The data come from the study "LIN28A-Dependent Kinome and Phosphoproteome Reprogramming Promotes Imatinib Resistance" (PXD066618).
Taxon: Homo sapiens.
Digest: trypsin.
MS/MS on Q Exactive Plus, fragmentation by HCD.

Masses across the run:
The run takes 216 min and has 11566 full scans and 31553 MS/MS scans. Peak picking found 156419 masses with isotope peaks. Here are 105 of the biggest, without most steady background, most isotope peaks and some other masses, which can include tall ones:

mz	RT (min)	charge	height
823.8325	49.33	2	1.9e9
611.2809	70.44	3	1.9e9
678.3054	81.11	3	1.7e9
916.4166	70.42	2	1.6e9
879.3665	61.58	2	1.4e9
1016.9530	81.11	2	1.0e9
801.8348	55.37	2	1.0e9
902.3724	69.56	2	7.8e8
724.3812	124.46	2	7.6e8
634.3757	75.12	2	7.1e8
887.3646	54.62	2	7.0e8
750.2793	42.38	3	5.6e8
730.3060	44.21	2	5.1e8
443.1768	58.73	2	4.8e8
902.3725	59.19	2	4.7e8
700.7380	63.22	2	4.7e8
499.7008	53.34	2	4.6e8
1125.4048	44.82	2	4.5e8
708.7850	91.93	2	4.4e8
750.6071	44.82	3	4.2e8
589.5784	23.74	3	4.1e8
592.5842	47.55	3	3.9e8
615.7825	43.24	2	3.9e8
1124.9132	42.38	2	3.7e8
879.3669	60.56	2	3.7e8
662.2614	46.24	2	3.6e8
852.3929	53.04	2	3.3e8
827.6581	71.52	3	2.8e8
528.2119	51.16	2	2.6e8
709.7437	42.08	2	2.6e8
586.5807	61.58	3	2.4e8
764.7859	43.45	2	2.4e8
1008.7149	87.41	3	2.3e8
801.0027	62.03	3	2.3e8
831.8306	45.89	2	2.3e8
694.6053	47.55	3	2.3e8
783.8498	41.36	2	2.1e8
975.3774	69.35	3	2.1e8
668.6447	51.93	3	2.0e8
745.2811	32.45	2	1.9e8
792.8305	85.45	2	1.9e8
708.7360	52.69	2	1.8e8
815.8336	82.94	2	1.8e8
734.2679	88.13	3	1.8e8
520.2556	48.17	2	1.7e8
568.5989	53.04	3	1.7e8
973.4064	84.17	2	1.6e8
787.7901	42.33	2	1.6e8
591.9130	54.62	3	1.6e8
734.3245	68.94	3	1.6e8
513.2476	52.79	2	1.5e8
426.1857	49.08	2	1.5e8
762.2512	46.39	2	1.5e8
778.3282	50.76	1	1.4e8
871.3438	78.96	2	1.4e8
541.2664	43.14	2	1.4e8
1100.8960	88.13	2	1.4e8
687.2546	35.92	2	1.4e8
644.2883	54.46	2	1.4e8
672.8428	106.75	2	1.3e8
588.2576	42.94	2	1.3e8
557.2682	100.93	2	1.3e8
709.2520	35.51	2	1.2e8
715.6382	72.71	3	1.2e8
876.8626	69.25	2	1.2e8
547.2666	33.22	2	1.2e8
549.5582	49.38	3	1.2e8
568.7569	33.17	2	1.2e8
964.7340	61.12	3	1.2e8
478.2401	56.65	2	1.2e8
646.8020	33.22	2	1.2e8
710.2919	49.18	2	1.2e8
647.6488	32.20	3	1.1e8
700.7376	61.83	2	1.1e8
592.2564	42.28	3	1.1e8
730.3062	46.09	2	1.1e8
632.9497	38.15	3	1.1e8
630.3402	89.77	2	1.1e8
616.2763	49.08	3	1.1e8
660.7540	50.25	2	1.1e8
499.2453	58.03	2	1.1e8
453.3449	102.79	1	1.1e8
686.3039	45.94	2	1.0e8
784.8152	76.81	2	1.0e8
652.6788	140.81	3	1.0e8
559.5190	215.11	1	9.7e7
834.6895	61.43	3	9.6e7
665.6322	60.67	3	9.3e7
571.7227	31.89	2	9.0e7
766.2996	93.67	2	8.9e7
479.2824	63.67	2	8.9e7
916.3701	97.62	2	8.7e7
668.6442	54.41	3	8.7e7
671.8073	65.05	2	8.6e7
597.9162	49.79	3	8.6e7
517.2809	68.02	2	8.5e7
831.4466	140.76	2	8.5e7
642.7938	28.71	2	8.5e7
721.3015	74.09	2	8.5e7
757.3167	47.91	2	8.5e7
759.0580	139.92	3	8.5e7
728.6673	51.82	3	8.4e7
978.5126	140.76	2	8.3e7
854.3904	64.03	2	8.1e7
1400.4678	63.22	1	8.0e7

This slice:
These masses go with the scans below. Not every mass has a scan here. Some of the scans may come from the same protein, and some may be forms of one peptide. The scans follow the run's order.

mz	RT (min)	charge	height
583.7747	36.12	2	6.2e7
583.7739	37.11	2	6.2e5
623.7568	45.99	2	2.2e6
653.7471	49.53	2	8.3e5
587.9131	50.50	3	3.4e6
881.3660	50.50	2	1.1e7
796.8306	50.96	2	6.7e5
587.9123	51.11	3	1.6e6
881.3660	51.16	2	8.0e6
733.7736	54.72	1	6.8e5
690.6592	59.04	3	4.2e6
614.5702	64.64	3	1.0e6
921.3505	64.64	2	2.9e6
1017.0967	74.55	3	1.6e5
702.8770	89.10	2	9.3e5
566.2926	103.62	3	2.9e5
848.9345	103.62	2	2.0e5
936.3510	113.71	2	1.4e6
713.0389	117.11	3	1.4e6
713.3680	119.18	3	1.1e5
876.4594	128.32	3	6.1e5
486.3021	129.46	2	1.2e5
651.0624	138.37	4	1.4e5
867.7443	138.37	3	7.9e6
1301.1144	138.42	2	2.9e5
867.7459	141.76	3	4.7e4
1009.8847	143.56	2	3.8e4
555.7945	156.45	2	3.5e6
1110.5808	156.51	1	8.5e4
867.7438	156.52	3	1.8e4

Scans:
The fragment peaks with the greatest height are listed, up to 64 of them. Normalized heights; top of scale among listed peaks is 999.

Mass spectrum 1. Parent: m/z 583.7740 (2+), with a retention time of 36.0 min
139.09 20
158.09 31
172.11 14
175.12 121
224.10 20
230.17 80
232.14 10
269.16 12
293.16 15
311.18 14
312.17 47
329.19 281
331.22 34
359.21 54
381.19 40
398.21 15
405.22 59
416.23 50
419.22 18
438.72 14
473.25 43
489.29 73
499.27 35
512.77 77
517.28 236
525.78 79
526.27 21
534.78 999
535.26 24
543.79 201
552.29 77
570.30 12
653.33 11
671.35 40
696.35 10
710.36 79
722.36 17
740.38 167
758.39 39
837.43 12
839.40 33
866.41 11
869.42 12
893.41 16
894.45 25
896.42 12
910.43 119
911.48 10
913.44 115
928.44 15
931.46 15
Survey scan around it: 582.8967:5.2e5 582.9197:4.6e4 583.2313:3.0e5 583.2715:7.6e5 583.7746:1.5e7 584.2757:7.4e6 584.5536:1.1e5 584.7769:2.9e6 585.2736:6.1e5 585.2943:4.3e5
Annotation: [(175.12, "y1"), (232.14, "y2"), (329.19, "y3"), (359.21, "b1"), (416.23, "b2"), (517.28, "b3"), (671.35, "b5"), (158.09, "y1-NH3"), (311.18, "y3-H2O"), (312.17, "y3-NH3"), (398.21, "y4-H3PO4"), (552.29, "y6-H3PO4"), (710.36, "y8-H3PO4"), (499.27, "b3-H2O"), (740.38, "b6-H3PO4"), (837.43, "b7-H3PO4"), (894.45, "b8-H3PO4"), (331.22, "a1"), (489.29, "a3"), (534.78, "precursor-H3PO4++"), (230.17, "intact tag")]
Best hit: (tmt)-EGTPGS(ph)PGR
Probability: 0.99
Alternative assignments: nothing close
From: AT-rich interactive domain-containing protein 3A (ARID3A, Q99856)

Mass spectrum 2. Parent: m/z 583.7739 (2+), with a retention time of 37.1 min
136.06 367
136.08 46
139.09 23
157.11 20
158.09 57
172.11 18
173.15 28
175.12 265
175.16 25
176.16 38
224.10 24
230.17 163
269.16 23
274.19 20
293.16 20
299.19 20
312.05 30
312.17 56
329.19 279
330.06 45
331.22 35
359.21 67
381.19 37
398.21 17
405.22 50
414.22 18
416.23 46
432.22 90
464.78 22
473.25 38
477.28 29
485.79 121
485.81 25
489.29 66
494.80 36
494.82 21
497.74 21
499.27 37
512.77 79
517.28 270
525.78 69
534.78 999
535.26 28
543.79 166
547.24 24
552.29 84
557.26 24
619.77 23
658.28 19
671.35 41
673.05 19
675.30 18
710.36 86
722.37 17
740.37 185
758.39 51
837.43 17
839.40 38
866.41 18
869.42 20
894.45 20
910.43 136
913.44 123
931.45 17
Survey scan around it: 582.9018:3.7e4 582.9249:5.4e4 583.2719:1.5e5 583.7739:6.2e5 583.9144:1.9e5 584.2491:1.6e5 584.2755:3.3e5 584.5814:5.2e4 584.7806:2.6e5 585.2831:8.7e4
Same precursor as scan 1. Recurring here: scan 1's b1, b2, b3, b5, y1 and y3.
Annotation: [(175.12, "y1"), (329.19, "y3"), (359.21, "b1"), (416.23, "b2"), (517.28, "b3"), (671.35, "b5"), (157.11, "y1-H2O"), (158.09, "y1-NH3"), (312.17, "y3-NH3"), (398.21, "y4-H3PO4"), (552.29, "y6-H3PO4"), (710.36, "y8-H3PO4"), (499.27, "b3-H2O"), (740.37, "b6-H3PO4"), (837.43, "b7-H3PO4"), (894.45, "b8-H3PO4"), (331.22, "a1"), (489.29, "a3"), (534.78, "precursor-H3PO4++"), (230.17, "intact tag")]
Best hit: (tmt)-EGTPGS(ph)PGR
Probability: 0.99
Alternative assignments: nothing close
From: AT-rich interactive domain-containing protein 3A (ARID3A, Q99856)

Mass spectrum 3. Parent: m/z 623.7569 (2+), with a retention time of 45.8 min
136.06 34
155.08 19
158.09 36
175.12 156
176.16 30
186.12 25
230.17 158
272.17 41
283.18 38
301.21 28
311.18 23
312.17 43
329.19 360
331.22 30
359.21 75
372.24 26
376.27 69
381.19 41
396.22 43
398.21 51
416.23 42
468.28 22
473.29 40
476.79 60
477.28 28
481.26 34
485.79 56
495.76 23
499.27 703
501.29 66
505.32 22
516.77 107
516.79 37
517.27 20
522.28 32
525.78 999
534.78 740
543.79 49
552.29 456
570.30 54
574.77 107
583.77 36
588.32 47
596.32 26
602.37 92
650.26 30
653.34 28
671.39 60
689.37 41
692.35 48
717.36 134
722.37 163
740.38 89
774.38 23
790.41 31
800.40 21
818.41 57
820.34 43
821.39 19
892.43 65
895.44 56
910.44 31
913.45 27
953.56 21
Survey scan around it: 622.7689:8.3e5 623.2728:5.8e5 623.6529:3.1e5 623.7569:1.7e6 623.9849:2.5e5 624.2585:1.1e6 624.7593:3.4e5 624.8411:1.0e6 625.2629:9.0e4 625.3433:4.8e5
Against scan 1, the neutral mass is about 79.97 Da heavier. Shared peaks include scan 1's b1, b2, y1 and y3.
Annotation: [(175.12, "y1"), (329.19, "y3"), (650.26, "y6"), (359.21, "b1"), (416.23, "b2"), (158.09, "y1-NH3"), (311.18, "y3-H2O"), (312.17, "y3-NH3"), (398.21, "y4-H3PO4"), (552.29, "y6-H3PO4"), (499.27, "b3-H3PO4"), (596.32, "b4-H3PO4"), (653.34, "b5-H3PO4"), (820.34, "b6-H3PO4"), (331.22, "a1"), (574.77, "precursor-H3PO4++"), (230.17, "intact tag")]
Best hit: (tmt)-EGT(ph)PGS(ph)PGR
Probability: 0.99
Alternative assignments: nothing close
From: AT-rich interactive domain-containing protein 3A (ARID3A, Q99856)

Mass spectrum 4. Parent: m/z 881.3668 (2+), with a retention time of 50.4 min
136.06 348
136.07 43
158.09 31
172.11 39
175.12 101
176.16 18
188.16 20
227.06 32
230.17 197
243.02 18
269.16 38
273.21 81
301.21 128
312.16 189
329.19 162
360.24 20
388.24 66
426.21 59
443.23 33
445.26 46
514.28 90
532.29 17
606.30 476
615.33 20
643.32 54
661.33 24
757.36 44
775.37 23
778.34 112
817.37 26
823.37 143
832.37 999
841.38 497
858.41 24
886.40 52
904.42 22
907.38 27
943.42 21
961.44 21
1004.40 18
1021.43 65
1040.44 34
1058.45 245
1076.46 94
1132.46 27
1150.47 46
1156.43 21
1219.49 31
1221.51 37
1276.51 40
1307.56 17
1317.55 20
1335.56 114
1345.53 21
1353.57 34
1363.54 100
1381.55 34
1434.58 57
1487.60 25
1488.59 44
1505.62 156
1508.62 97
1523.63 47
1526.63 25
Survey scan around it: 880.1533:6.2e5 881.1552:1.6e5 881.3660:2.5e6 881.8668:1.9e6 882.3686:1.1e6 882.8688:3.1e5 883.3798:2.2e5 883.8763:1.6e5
Annotation: [(175.12, "y1"), (329.19, "y3"), (443.23, "y4"), (606.30, "y5"), (778.34, "y7"), (907.38, "y8"), (1021.43, "y9"), (1150.47, "y10"), (301.21, "b1"), (388.24, "b2"), (445.26, "b3"), (1156.43, "b9"), (158.09, "y1-NH3"), (312.16, "y3-NH3"), (426.21, "y4-NH3"), (1004.40, "y9-NH3"), (1132.46, "y10-H2O"), (1219.49, "y11-H3PO4"), (1276.51, "y12-H3PO4"), (1363.54, "y13-H3PO4"), (514.28, "b4-H3PO4"), (643.32, "b5-H3PO4"), (757.36, "b6-H3PO4"), (886.40, "b7-H3PO4"), (943.42, "b8-H3PO4"), (1058.45, "b9-H3PO4"), (1221.51, "b10-H3PO4"), (1335.56, "b11-H3PO4"), (273.21, "a1"), (360.24, "a2"), (832.37, "precursor-H3PO4++"), (136.07, "immonium Y"), (230.17, "intact tag")]
Best hit: (tmt)-ASGS(ph)ENEGDYNPGR
Probability: 0.99
Alternative assignments: nothing close
From: DNA topoisomerase 2-beta (TOP2B, Q02880)

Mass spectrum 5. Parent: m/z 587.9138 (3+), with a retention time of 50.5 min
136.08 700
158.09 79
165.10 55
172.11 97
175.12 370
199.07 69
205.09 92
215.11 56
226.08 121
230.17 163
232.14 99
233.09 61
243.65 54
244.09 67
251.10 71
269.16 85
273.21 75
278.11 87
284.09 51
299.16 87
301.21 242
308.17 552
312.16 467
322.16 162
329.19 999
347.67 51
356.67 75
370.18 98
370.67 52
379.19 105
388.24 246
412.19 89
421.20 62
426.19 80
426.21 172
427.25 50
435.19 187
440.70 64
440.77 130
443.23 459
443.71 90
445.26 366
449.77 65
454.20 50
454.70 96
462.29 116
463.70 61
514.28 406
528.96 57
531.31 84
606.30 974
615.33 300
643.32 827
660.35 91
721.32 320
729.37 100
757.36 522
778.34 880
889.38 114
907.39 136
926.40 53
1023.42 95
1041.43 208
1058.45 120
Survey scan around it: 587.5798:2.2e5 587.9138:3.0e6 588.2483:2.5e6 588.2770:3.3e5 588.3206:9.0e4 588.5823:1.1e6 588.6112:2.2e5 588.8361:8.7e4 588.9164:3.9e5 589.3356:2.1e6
Same neutral mass as scan 4, at another charge and at about the same time. Recurring here: that scan's b2, b3, y1, y3, y4, y5, y7 and y8.
Annotation: [(175.12, "y1"), (232.14, "y2"), (329.19, "y3"), (165.10, "y3++"), (443.23, "y4"), (606.30, "y5"), (721.32, "y6"), (778.34, "y7"), (907.39, "y8"), (301.21, "b1"), (388.24, "b2"), (445.26, "b3"), (158.09, "y1-NH3"), (215.11, "y2-NH3"), (312.16, "y3-NH3"), (426.21, "y4-NH3"), (889.38, "y8-H2O"), (427.25, "b3-H2O"), (514.28, "b4-H3PO4"), (643.32, "b5-H3PO4"), (757.36, "b6-H3PO4"), (1058.45, "b9-H3PO4"), (273.21, "a1"), (226.08, "int(EN-H2O)"), (244.09, "int(EN)"), (278.11, "int(YN)"), (136.08, "immonium Y"), (230.17, "intact tag")]
Best hit: (tmt)-ASGS(ph)ENEGDYNPGR
Probability: 0.99
Alternative assignments: nothing close
From: DNA topoisomerase 2-beta (TOP2B, Q02880)

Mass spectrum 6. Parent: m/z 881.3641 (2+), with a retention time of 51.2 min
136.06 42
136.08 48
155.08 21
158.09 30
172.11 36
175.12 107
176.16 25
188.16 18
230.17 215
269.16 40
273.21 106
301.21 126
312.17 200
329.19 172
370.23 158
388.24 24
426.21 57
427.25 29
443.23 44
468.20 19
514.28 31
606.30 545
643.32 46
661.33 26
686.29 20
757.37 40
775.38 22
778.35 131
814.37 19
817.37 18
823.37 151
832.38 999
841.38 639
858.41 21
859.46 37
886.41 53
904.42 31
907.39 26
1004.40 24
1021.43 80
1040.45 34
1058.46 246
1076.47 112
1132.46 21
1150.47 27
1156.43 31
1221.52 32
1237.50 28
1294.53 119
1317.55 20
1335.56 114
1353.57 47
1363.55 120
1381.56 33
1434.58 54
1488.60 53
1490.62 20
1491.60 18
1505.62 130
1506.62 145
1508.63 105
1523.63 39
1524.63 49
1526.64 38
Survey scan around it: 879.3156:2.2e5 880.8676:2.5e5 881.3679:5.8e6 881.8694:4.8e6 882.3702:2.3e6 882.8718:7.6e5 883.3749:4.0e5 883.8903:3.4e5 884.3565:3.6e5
The same precursor as scan 4. A modification may sit on another residue here, which would move the fragments between the two sites. Recurring here: that scan's y1, y3, y4, y5, y7, y8, y9 and y10.
Annotation: [(175.12, "y1"), (329.19, "y3"), (443.23, "y4"), (606.30, "y5"), (778.35, "y7"), (907.39, "y8"), (1021.43, "y9"), (1150.47, "y10"), (1237.50, "y11"), (1294.53, "y12"), (301.21, "b1"), (468.20, "b2"), (1156.43, "b9"), (158.09, "y1-NH3"), (312.17, "y3-NH3"), (426.21, "y4-NH3"), (1004.40, "y9-NH3"), (1132.46, "y10-H2O"), (1363.55, "y13-H3PO4"), (370.23, "b2-H3PO4"), (427.25, "b3-H3PO4"), (514.28, "b4-H3PO4"), (643.32, "b5-H3PO4"), (757.37, "b6-H3PO4"), (886.41, "b7-H3PO4"), (1058.46, "b9-H3PO4"), (1221.52, "b10-H3PO4"), (1335.56, "b11-H3PO4"), (273.21, "a1"), (832.38, "precursor-H3PO4++"), (155.08, "int(PG)"), (136.08, "immonium Y"), (230.17, "intact tag")]
Best hit: (tmt)-AS(ph)GSENEGDYNPGR
Probability: 0.99
Alternative assignments: nothing close
From: DNA topoisomerase 2-beta (TOP2B, Q02880)

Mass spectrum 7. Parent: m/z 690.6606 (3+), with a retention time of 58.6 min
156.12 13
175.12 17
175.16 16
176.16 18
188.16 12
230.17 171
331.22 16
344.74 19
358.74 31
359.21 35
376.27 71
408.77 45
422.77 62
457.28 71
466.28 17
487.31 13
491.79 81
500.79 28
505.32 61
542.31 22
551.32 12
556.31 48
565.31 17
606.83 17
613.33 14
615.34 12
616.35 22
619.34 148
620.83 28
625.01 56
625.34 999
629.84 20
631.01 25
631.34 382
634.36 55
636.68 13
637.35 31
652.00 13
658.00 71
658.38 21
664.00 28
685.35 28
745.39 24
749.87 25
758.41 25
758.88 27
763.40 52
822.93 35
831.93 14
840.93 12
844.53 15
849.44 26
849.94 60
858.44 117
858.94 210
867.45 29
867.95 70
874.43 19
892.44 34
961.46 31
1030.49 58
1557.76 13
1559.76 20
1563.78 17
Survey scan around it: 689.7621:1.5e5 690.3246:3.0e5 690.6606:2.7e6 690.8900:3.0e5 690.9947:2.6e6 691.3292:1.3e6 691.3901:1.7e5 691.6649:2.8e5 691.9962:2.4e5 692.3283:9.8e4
Annotation: [(376.27, "y1"), (505.32, "y2"), (634.36, "y3"), (763.40, "y4"), (892.44, "y5"), (359.21, "b1"), (358.74, "b2++"), (844.53, "b3"), (422.77, "b3++"), (487.31, "y2-H2O"), (616.35, "y3-H2O"), (745.39, "y4-H2O"), (874.43, "y5-H2O"), (961.46, "y6-H3PO4"), (457.28, "b4-H3PO4++"), (331.22, "a1"), (658.00, "precursor-H3PO4+++"), (230.17, "intact tag")]
Best hit: (tmt)-EK(tmt)QS(ph)S(ph)EEEEK(tmt)
Probability: 0.99
Alternative assignments: nothing close
From: Zinc transporter SLC39A7 (SLC39A7, Q92504)

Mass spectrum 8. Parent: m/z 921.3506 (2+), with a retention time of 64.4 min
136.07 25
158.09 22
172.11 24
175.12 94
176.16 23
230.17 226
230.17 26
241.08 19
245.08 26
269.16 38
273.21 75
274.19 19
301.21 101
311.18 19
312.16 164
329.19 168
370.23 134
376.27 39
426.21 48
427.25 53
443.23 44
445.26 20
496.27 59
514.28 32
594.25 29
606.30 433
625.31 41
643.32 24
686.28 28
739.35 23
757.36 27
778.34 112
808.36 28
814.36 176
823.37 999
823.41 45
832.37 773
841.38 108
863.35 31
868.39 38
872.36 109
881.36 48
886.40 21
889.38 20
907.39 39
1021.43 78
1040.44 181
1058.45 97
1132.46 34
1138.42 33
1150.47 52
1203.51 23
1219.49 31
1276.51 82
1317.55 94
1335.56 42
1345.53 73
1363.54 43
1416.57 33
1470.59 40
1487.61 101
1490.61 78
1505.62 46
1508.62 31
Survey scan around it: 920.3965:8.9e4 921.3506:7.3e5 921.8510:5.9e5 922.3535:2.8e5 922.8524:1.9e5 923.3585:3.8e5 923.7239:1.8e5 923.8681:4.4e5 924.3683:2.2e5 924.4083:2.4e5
Against scan 5, the neutral mass is about 79.97 Da heavier. Shared peaks include scan 5's b1, y1, y3, y4, y5, y7 and y8.
Annotation: [(175.12, "y1"), (329.19, "y3"), (443.23, "y4"), (606.30, "y5"), (778.34, "y7"), (907.39, "y8"), (1021.43, "y9"), (1150.47, "y10"), (301.21, "b1"), (158.09, "y1-NH3"), (311.18, "y3-H2O"), (312.16, "y3-NH3"), (426.21, "y4-NH3"), (889.38, "y8-H2O"), (1132.46, "y10-H2O"), (1219.49, "y11-H3PO4"), (1276.51, "y12-H3PO4"), (370.23, "b2-H3PO4"), (427.25, "b3-H3PO4"), (594.25, "b4-H3PO4"), (1138.42, "b9-H3PO4"), (273.21, "a1"), (872.36, "precursor-H3PO4++"), (136.07, "immonium Y"), (230.17, "intact tag")]
Best hit: (tmt)-AS(ph)GS(ph)ENEGDYNPGR
Probability: 0.99
Alternative assignments: nothing close
From: DNA topoisomerase 2-beta (TOP2B, Q02880)

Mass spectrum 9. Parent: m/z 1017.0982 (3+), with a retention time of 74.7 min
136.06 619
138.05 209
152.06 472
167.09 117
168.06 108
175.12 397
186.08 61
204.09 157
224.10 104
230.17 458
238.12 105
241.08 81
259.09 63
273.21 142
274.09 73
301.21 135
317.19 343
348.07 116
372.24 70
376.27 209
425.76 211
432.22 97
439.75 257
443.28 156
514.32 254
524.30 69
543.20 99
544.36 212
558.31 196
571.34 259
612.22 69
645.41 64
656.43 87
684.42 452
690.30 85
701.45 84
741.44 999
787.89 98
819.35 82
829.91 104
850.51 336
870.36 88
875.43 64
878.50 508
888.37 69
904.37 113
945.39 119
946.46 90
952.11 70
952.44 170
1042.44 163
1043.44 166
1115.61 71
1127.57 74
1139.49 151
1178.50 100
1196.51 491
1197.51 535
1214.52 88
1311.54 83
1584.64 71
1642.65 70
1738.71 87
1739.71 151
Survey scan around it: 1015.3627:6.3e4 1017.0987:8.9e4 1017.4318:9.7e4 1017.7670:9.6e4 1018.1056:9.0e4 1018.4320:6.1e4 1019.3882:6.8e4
Annotation: [(175.12, "y1"), (317.19, "y3"), (432.22, "y4"), (690.30, "y6"), (819.35, "y7"), (301.21, "b1"), (372.24, "b2"), (443.28, "b3"), (514.32, "b4"), (571.34, "b5"), (684.42, "b6"), (741.44, "b7"), (878.50, "b8"), (439.75, "b8++"), (888.37, "y8-H3PO4"), (945.39, "y9-H3PO4"), (1042.44, "y10-H3PO4"), (1139.49, "y11-H3PO4"), (1196.51, "y12-H3PO4"), (1311.54, "y13-H3PO4"), (1584.64, "y16-H3PO4"), (1738.71, "y18-H3PO4"), (1115.61, "b11-H3PO4"), (558.31, "b11-H3PO4++"), (273.21, "a1"), (656.43, "a6"), (850.51, "a8"), (241.08, "int(EE-H2O)"), (259.09, "int(EE)"), (543.20, "int(PGGSED)"), (230.17, "intact tag"), (1043.44, "y10-H3PO4 13C"), (1197.51, "y12-H3PO4 13C"), (1739.71, "y18-H3PO4 13C")]
Best hit: (tmt)-AAAAGLGHPAS(ph)PGGSEDGPPGS(ph)EEEDAAR
Probability: 0.99
Alternative assignments: nothing close
From: AT-rich interactive domain-containing protein 3A (ARID3A, Q99856)

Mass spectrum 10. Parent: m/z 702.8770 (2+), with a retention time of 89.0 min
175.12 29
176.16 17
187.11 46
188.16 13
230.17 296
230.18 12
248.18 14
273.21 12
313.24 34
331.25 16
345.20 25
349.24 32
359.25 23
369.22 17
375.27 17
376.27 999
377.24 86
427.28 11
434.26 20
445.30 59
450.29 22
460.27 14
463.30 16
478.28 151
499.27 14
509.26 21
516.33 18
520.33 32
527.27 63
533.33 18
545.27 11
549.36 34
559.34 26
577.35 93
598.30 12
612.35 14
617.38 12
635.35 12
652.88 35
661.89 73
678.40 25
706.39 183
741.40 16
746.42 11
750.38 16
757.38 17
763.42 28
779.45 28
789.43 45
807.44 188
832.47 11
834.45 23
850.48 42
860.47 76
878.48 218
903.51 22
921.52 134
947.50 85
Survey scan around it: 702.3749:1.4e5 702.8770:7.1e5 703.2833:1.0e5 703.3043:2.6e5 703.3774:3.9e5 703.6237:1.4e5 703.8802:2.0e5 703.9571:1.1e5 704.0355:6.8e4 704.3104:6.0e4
Annotation: [(376.27, "y1"), (527.27, "y2"), (598.30, "y3"), (377.24, "b1"), (478.28, "b2"), (577.35, "b3"), (706.39, "b4"), (807.44, "b5"), (878.48, "b6"), (359.25, "y1-NH3"), (509.26, "y2-H2O"), (460.27, "b2-H2O"), (559.34, "b3-H2O"), (789.43, "b5-H2O"), (860.47, "b6-H2O"), (349.24, "a1"), (450.29, "a2"), (549.36, "a3"), (678.40, "a4"), (779.45, "a5"), (850.48, "a6"), (230.17, "intact tag")]
Best hit: (tmt)-FTVETAC(triox)K(tmt)
Probability: 0.90
Alternative assignments: nothing close
From: DNA topoisomerase 2-beta (TOP2B, Q02880)

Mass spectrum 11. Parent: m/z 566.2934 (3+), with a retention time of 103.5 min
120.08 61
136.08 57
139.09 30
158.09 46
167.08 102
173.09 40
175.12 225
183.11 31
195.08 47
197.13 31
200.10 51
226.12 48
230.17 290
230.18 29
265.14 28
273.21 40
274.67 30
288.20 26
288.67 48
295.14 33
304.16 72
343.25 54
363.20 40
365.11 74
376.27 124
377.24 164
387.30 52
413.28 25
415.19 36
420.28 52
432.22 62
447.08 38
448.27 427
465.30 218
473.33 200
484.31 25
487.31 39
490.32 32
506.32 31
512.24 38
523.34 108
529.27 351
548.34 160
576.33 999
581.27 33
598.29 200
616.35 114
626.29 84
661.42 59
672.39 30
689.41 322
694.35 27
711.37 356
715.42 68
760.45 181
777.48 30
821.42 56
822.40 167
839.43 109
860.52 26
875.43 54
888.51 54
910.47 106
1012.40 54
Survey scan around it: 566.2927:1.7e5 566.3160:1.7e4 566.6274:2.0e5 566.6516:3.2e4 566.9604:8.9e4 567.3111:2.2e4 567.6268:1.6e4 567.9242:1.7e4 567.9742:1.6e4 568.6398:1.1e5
Annotation: [(175.12, "y1"), (304.16, "y2"), (432.22, "y3"), (529.27, "y4"), (265.14, "y4++"), (377.24, "b1"), (448.27, "b2"), (576.33, "b3"), (689.41, "b4"), (760.45, "b5"), (888.51, "b6"), (158.09, "y1-NH3"), (415.19, "y3-NH3"), (512.24, "y4-NH3"), (598.29, "y5-H3PO4"), (711.37, "y6-H3PO4"), (839.43, "y7-H3PO4"), (910.47, "y8-H3PO4"), (672.39, "b4-NH3"), (420.28, "a2"), (548.34, "a3"), (661.42, "a4"), (860.52, "a6"), (200.10, "int(AQ)"), (226.12, "int(PQ)"), (120.08, "immonium F"), (230.17, "intact tag")]
Best hit: (tmt)-FAQLAQLS(ph)PQER
Probability: 0.99
Alternative assignments: nothing close
From: Signal transducer and activator of transcription 5A (STAT5A, P42229)

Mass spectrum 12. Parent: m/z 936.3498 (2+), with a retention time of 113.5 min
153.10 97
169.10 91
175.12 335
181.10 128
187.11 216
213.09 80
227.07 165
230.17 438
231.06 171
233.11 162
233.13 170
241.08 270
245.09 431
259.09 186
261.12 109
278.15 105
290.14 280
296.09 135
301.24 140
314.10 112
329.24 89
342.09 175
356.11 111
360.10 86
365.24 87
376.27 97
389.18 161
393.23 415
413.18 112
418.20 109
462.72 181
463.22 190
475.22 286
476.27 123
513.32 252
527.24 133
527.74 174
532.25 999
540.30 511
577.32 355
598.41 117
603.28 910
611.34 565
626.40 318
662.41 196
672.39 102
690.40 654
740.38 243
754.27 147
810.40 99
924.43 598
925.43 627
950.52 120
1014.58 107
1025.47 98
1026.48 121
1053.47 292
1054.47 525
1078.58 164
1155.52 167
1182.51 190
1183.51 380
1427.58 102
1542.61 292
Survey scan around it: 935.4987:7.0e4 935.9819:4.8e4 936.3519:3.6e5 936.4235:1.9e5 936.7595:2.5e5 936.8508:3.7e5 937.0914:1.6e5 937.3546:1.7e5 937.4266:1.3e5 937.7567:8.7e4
Annotation: [(233.11, "y2"), (393.23, "b1"), (540.30, "b2"), (611.34, "b3"), (740.38, "b4"), (924.43, "b6-H3PO4"), (1053.47, "b7-H3PO4"), (1182.51, "b8-H3PO4"), (365.24, "a1"), (230.17, "intact tag"), (925.43, "b6-H3PO4 13C")]
Best hit: (tmt)-YFAES(ph)DEEEDDVD
Probability: 0.99
Alternative assignments: nothing close
From: DNA topoisomerase 2-beta (TOP2B, Q02880)

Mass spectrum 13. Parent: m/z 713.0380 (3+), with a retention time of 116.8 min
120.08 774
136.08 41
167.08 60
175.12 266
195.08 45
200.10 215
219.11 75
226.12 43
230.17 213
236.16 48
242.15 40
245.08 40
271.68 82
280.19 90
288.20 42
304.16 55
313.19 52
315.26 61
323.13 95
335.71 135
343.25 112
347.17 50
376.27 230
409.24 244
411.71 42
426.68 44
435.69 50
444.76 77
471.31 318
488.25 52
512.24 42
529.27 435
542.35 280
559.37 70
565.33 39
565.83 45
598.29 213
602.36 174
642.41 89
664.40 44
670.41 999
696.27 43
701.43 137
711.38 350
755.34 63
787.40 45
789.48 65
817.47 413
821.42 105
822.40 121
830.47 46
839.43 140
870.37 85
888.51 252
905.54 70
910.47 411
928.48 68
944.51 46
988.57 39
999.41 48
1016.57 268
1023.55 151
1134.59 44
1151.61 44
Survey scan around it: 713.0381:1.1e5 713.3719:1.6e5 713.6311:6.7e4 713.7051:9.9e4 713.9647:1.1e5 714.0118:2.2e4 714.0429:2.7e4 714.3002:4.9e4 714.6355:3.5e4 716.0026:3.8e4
Relative to scan 11, this peptide measures about 440.23 Da heavier. Shared peaks include scan 11's y1, y2 and y4. Shifted by that mass: scan 11's b1 to 817.47 (b5 here), b2 to 888.51 (b6 here), b3 to 1016.57 (b7 here).
Annotation: [(175.12, "y1"), (304.16, "y2"), (529.27, "y4"), (696.27, "y5"), (343.25, "b1"), (471.31, "b2"), (542.35, "b3"), (670.41, "b4"), (817.47, "b5"), (888.51, "b6"), (1016.57, "b7"), (512.24, "y4-NH3"), (598.29, "y5-H3PO4"), (711.38, "y6-H3PO4"), (839.43, "y7-H3PO4"), (910.47, "y8-H3PO4"), (1023.55, "y9-H3PO4"), (1151.61, "y10-H3PO4"), (315.26, "a1"), (642.41, "a4"), (789.48, "a5"), (988.57, "a7"), (200.10, "int(QA)"), (219.11, "int(FA)"), (226.12, "int(PQ)"), (242.15, "int(QL)"), (313.19, "int(AQL)"), (347.17, "int(AQF)"), (120.08, "immonium F"), (230.17, "intact tag")]
Best hit: (tmt)-IQAQFAQLAQLS(ph)PQER
Probability: 0.99
Alternative assignments: nothing close
From: Signal transducer and activator of transcription 5A (STAT5A, P42229)

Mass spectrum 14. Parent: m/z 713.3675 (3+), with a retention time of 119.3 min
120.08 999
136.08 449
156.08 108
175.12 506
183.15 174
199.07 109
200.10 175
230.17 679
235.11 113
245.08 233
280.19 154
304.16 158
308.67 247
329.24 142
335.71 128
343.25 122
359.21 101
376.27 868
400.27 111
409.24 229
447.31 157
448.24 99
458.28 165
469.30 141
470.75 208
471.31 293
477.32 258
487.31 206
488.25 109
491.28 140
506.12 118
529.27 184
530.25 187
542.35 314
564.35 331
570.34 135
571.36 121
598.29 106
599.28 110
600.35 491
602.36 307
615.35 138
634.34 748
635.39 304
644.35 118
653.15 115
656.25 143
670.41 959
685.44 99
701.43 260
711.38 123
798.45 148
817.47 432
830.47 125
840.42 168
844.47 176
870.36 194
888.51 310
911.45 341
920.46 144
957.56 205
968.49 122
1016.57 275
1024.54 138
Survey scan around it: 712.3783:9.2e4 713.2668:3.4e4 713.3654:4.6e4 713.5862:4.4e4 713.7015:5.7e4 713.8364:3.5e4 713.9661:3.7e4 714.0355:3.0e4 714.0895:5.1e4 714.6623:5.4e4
Compared with scan 13, the neutral mass is about 0.99 Da heavier. Shared peaks include scan 13's b3, b4, b5, b6, b7, y1, y2 and y4.
Annotation: [(175.12, "y1"), (304.16, "y2"), (529.27, "y4"), (599.28, "y15+++"), (343.25, "b1"), (471.31, "b2"), (542.35, "b3"), (670.41, "b4"), (817.47, "b5"), (888.51, "b6"), (1016.57, "b7"), (598.29, "y5-H3PO4"), (711.38, "y6-H3PO4"), (840.42, "y7-H3PO4"), (911.45, "y8-H3PO4"), (1024.54, "y9-H3PO4"), (120.08, "immonium F"), (230.17, "intact tag")]
Best hit: (tmt)-IQAQFAQLAQ(deam)LS(ph)PQER
Probability: 0.85
Alternative assignments: (tmt)-IQAQFAQLAQLS(ph)PQ(deam)ER (confidence 0.05)
From: Signal transducer and activator of transcription 5A (STAT5A, P42229)

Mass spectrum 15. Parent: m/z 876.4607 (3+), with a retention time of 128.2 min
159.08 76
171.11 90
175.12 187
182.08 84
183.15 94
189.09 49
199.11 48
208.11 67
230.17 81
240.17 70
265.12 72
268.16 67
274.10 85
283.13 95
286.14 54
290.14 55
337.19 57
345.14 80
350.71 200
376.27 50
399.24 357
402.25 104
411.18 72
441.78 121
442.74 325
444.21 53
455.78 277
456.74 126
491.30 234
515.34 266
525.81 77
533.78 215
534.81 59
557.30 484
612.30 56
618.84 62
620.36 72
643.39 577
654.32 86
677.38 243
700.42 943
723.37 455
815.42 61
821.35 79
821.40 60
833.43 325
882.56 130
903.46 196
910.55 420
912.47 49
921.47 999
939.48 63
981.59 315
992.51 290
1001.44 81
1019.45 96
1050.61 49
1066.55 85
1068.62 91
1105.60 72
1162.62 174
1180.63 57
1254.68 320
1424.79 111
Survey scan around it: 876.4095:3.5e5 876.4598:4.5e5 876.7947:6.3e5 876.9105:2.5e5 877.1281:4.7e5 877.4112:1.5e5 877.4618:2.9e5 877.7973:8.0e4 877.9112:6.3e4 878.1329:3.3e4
Annotation: [(175.12, "y1"), (290.14, "y2"), (557.30, "y5"), (821.35, "y7"), (411.18, "y7++"), (1019.45, "y9"), (402.25, "b2"), (515.34, "b3"), (643.39, "b4"), (700.42, "b5"), (910.55, "b7"), (981.59, "b8"), (1068.62, "b9"), (1254.68, "b11"), (1424.79, "b13"), (723.37, "y7-H3PO4"), (921.47, "y9-H3PO4"), (1001.44, "y9-H2O"), (992.51, "y10-H3PO4"), (1105.60, "y11-H3PO4"), (1162.62, "y12-H3PO4"), (1050.61, "b9-H2O"), (882.56, "a7"), (159.08, "int(AS)"), (171.11, "int(LG)"), (199.11, "int(PT)"), (268.16, "int(GPL)"), (274.10, "int(SAD)"), (286.14, "int(DLG)"), (345.14, "int(ASAD)"), (230.17, "intact tag")]
Best hit: (tmt)-TALQGPLASADLGLAPTPS(ph)PGLDR
Probability: 0.99
Alternative assignments: nothing close
From: Zinc finger protein ZFPM1 (ZFPM1, Q8IX07)

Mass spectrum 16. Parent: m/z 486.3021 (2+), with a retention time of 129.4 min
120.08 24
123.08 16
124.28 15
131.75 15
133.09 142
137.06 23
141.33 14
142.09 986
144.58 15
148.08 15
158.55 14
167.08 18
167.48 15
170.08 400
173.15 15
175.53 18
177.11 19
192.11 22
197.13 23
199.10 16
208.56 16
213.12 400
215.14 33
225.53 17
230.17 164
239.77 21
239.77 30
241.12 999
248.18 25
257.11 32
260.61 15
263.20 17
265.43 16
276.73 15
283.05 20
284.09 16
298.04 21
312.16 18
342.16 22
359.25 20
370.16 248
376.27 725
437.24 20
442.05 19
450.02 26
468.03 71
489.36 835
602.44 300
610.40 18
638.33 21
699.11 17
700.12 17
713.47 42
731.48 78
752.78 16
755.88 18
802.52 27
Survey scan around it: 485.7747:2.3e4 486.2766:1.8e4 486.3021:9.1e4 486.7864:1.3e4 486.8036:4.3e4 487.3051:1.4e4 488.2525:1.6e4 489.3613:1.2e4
Annotation: nothing assigned
Best hit: no reliable match

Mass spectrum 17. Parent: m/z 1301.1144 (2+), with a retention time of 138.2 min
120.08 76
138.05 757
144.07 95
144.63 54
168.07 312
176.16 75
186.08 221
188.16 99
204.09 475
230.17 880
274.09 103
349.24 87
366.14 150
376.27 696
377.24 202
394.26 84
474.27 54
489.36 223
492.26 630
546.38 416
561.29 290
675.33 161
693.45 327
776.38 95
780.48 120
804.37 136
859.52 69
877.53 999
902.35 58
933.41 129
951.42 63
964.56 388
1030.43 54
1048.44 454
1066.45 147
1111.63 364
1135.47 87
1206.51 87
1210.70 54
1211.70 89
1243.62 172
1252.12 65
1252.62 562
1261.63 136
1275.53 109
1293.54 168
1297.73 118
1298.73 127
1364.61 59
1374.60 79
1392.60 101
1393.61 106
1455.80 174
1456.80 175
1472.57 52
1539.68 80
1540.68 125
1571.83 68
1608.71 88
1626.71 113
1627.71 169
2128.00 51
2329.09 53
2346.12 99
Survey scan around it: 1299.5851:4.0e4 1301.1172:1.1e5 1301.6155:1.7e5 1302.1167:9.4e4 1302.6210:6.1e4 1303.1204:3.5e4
Annotation: [(376.27, "y1"), (489.36, "y2"), (546.38, "y3"), (693.45, "y4"), (780.48, "y5"), (877.53, "y6"), (964.56, "y7"), (1111.63, "y8"), (1210.70, "y9"), (1297.73, "y10"), (1455.80, "y12"), (377.24, "b1"), (492.26, "b2"), (902.35, "b5"), (859.52, "y6-H2O"), (561.29, "b3-H3PO4"), (675.33, "b4-H3PO4"), (804.37, "b5-H3PO4"), (933.41, "b6-H3PO4"), (1048.44, "b7-H3PO4"), (1135.47, "b8-H3PO4"), (1206.51, "b9-H3PO4"), (1293.54, "b10-H3PO4"), (1392.60, "b11-H3PO4"), (1472.57, "b11-H2O"), (1539.68, "b12-H3PO4"), (1626.71, "b13-H3PO4"), (349.24, "a1"), (1252.12, "precursor-H3PO4++"), (120.08, "immonium F"), (230.17, "intact tag"), (1298.73, "y10 13C"), (1393.61, "b11-H3PO4 13C"), (1456.80, "y12 13C"), (1540.68, "b12-H3PO4 13C"), (1627.71, "b13-H3PO4 13C")]
Best hit: (tmt)-FDS(ph)NEEDSASVFSPSFGLK(tmt)
Probability: 0.99
Alternative assignments: nothing close
From: DNA topoisomerase 2-beta (TOP2B, Q02880)

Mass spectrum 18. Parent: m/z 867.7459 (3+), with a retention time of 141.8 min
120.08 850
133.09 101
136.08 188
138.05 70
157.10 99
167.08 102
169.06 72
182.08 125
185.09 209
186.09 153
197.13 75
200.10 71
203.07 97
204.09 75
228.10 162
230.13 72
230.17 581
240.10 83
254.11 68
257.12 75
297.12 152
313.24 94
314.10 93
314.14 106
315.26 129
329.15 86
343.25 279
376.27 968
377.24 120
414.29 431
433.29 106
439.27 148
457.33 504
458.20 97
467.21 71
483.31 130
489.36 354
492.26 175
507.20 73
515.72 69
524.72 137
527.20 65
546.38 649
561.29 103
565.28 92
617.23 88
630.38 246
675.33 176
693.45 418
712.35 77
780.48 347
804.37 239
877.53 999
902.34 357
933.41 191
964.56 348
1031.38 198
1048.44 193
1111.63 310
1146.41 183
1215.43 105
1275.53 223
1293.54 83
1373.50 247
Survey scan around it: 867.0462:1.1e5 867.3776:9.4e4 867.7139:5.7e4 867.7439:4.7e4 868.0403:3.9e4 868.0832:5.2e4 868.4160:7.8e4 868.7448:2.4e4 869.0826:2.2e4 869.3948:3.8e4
The same neutral mass as scan 17, at another charge, but 4 min later. Shared peaks include scan 17's y1, y2, y3, y4, y5, y6, y7 and y8.
Annotation: [(376.27, "y1"), (489.36, "y2"), (546.38, "y3"), (693.45, "y4"), (780.48, "y5"), (877.53, "y6"), (439.27, "y6++"), (964.56, "y7"), (1111.63, "y8"), (377.24, "b1"), (492.26, "b2"), (902.34, "b5"), (1031.38, "b6"), (1146.41, "b7"), (561.29, "b3-H3PO4"), (675.33, "b4-H3PO4"), (804.37, "b5-H3PO4"), (933.41, "b6-H3PO4"), (1048.44, "b7-H3PO4"), (1215.43, "b8-H2O"), (1293.54, "b10-H3PO4"), (1373.50, "b10-H2O"), (157.10, "int(SP-CO)"), (167.08, "int(SP-H2O)"), (185.09, "int(SP)"), (203.07, "int(DS)"), (120.08, "immonium F"), (230.17, "intact tag")]
Best hit: (tmt)-FDS(ph)NEEDSASVFSPSFGLK(tmt)
Probability: 0.99
Alternative assignments: nothing close
From: DNA topoisomerase 2-beta (TOP2B, Q02880)

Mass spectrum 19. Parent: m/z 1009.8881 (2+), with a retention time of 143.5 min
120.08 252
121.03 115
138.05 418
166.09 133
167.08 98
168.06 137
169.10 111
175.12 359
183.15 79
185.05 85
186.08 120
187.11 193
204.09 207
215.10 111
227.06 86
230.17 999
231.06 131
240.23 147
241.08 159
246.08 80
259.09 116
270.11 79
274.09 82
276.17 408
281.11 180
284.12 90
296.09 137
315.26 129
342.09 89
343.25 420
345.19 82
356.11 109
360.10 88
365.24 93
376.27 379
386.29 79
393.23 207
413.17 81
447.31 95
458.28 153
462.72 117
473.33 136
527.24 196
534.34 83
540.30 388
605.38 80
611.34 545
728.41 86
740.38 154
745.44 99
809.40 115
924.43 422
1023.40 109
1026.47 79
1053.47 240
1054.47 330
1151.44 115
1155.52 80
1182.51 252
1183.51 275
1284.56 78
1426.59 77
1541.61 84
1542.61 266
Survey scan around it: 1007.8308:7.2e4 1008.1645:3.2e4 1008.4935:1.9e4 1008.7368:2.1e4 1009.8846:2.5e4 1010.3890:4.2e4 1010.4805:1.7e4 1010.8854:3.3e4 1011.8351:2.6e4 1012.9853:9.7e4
Compared with scan 12, this peptide measures about 147.08 Da heavier. Shared peaks include that scan's b1, b2, b3 and b4.
Annotation: [(166.09, "y1"), (281.11, "y2"), (393.23, "b1"), (540.30, "b2"), (611.34, "b3"), (740.38, "b4"), (1151.44, "b7"), (809.40, "b5-H3PO4"), (924.43, "b6-H3PO4"), (1053.47, "b7-H3PO4"), (1182.51, "b8-H3PO4"), (1426.59, "b10-H3PO4"), (1541.61, "b11-H3PO4"), (365.24, "a1"), (342.09, "int(EDD-H2O)"), (360.10, "int(EDD)"), (120.08, "immonium F"), (230.17, "intact tag"), (1183.51, "b8-H3PO4 13C")]
Best hit: (tmt)-YFAES(ph)DEEEDDVDF
Probability: 0.99
Alternative assignments: nothing close
From: DNA topoisomerase 2-beta (TOP2B, Q02880)

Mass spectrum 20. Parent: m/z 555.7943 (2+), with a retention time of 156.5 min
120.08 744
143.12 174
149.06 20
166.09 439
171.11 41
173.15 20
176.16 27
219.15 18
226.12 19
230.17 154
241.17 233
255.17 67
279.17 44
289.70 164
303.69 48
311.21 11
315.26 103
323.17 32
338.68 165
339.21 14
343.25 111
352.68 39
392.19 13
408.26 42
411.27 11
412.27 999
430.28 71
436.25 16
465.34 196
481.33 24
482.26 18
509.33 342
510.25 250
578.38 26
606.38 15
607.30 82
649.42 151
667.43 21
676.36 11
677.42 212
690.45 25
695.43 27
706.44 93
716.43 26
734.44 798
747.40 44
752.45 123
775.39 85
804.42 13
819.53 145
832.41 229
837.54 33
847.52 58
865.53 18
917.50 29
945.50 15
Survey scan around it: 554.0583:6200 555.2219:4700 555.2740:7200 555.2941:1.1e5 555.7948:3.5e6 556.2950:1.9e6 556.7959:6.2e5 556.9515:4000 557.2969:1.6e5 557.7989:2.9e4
Annotation: [(166.09, "y1"), (279.17, "y2"), (343.25, "b1"), (510.25, "b2"), (607.30, "b3"), (775.39, "b5"), (832.41, "b6"), (945.50, "b7"), (412.27, "b2-H3PO4"), (509.33, "b3-H3PO4"), (606.38, "b4-H3PO4"), (677.42, "b5-H3PO4"), (734.44, "b6-H3PO4"), (847.52, "b7-H3PO4"), (315.26, "a1"), (482.26, "a2"), (747.40, "a5"), (804.42, "a6"), (917.50, "a7"), (143.12, "int(GL-CO)"), (171.11, "int(GL)"), (226.12, "int(PAG)"), (323.17, "int(PPAG)"), (436.25, "int(PPAGL)"), (120.08, "immonium F"), (230.17, "intact tag")]
Best hit: (tmt)-LS(ph)PPAGLF
Probability: 0.99
Alternative assignments: nothing close
From: Signal transducer and activator of transcription 5A (STAT5A, P42229)

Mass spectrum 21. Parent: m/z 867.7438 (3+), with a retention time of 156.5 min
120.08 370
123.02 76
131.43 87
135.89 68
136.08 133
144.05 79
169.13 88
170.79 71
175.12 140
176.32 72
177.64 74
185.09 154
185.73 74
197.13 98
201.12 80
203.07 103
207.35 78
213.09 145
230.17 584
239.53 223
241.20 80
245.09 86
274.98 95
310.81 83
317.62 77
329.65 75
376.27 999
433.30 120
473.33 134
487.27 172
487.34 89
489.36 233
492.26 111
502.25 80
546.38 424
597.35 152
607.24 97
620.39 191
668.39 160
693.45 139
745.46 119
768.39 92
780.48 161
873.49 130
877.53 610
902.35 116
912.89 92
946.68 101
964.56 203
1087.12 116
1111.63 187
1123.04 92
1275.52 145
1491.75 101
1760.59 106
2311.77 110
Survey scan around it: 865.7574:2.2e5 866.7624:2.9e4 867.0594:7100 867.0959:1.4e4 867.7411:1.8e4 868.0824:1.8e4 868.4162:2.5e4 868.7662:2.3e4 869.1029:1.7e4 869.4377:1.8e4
The same neutral mass as scan 17, at another charge, but 18 min later. Shared peaks include that scan's y1, y2, y3, y4, y5, y6, y7 and y8.
Annotation: [(376.27, "y1"), (489.36, "y2"), (546.38, "y3"), (693.45, "y4"), (780.48, "y5"), (877.53, "y6"), (964.56, "y7"), (1111.63, "y8"), (492.26, "b2"), (902.35, "b5"), (185.09, "int(SP)"), (203.07, "int(DS)"), (120.08, "immonium F"), (230.17, "intact tag")]
Best hit: (tmt)-FDS(ph)NEEDSASVFSPSFGLK(tmt)
Probability: 0.95
Alternative assignments: nothing close
From: DNA topoisomerase 2-beta (TOP2B, Q02880)

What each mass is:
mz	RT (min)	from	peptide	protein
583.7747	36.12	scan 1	(tmt)-EGTPGS(ph)PGR	ARID3A
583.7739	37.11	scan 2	(tmt)-EGTPGS(ph)PGR	ARID3A
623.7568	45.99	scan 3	(tmt)-EGT(ph)PGS(ph)PGR	ARID3A
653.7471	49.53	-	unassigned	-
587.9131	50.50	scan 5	(tmt)-ASGS(ph)ENEGDYNPGR	TOP2B
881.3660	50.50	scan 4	(tmt)-ASGS(ph)ENEGDYNPGR	TOP2B
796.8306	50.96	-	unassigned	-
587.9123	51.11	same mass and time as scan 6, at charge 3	(tmt)-AS(ph)GSENEGDYNPGR	TOP2B
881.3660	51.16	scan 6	(tmt)-AS(ph)GSENEGDYNPGR	TOP2B
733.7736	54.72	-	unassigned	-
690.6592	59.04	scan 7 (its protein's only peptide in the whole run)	(tmt)-EK(tmt)QS(ph)S(ph)EEEEK(tmt)	SLC39A7 (rests on one peptide)
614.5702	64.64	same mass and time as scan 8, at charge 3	(tmt)-AS(ph)GS(ph)ENEGDYNPGR	TOP2B
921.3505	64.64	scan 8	(tmt)-AS(ph)GS(ph)ENEGDYNPGR	TOP2B
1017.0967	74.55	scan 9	(tmt)-AAAAGLGHPAS(ph)PGGSEDGPPGS(ph)EEEDAAR	ARID3A
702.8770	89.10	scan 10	(tmt)-FTVETAC(triox)K(tmt)	TOP2B
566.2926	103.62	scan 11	(tmt)-FAQLAQLS(ph)PQER	STAT5A
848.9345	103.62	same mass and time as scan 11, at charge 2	(tmt)-FAQLAQLS(ph)PQER	STAT5A
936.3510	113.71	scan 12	(tmt)-YFAES(ph)DEEEDDVD	TOP2B
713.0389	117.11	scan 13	(tmt)-IQAQFAQLAQLS(ph)PQER	STAT5A
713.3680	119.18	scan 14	(tmt)-IQAQFAQLAQ(deam)LS(ph)PQER	STAT5A
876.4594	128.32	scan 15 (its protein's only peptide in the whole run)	(tmt)-TALQGPLASADLGLAPTPS(ph)PGLDR	ZFPM1 (rests on one peptide)
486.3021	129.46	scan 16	unassigned	-
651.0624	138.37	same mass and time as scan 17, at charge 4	(tmt)-FDS(ph)NEEDSASVFSPSFGLK(tmt)	TOP2B
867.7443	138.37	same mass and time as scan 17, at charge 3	(tmt)-FDS(ph)NEEDSASVFSPSFGLK(tmt)	TOP2B
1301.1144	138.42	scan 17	(tmt)-FDS(ph)NEEDSASVFSPSFGLK(tmt)	TOP2B
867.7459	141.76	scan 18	(tmt)-FDS(ph)NEEDSASVFSPSFGLK(tmt)	TOP2B
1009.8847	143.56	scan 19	(tmt)-YFAES(ph)DEEEDDVDF	TOP2B
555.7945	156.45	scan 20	(tmt)-LS(ph)PPAGLF	STAT5A
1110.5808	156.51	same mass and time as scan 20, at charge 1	(tmt)-LS(ph)PPAGLF	STAT5A
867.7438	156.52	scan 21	(tmt)-FDS(ph)NEEDSASVFSPSFGLK(tmt)	TOP2B

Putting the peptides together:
- Scans 1, 2, 3 and 9: 2 peptides of AT-rich interactive domain-containing protein 3A (ARID3A, Q99856). These scans cover residues 67-104 of its 593 residues.
- Scans 4, 5, 6, 8, 10, 12, 17, 18, 19 and 21: 5 peptides of DNA topoisomerase 2-beta (TOP2B, Q02880). These scans cover residues 198-205, 1464-1482, 1549-1562 and 1609-1622 of its 1626 residues.
- Scans 11, 13, 14 and 20: 3 peptides of Signal transducer and activator of transcription 5A (STAT5A, P42229). These scans cover residues 182-197 and 779-786 of its 794 residues.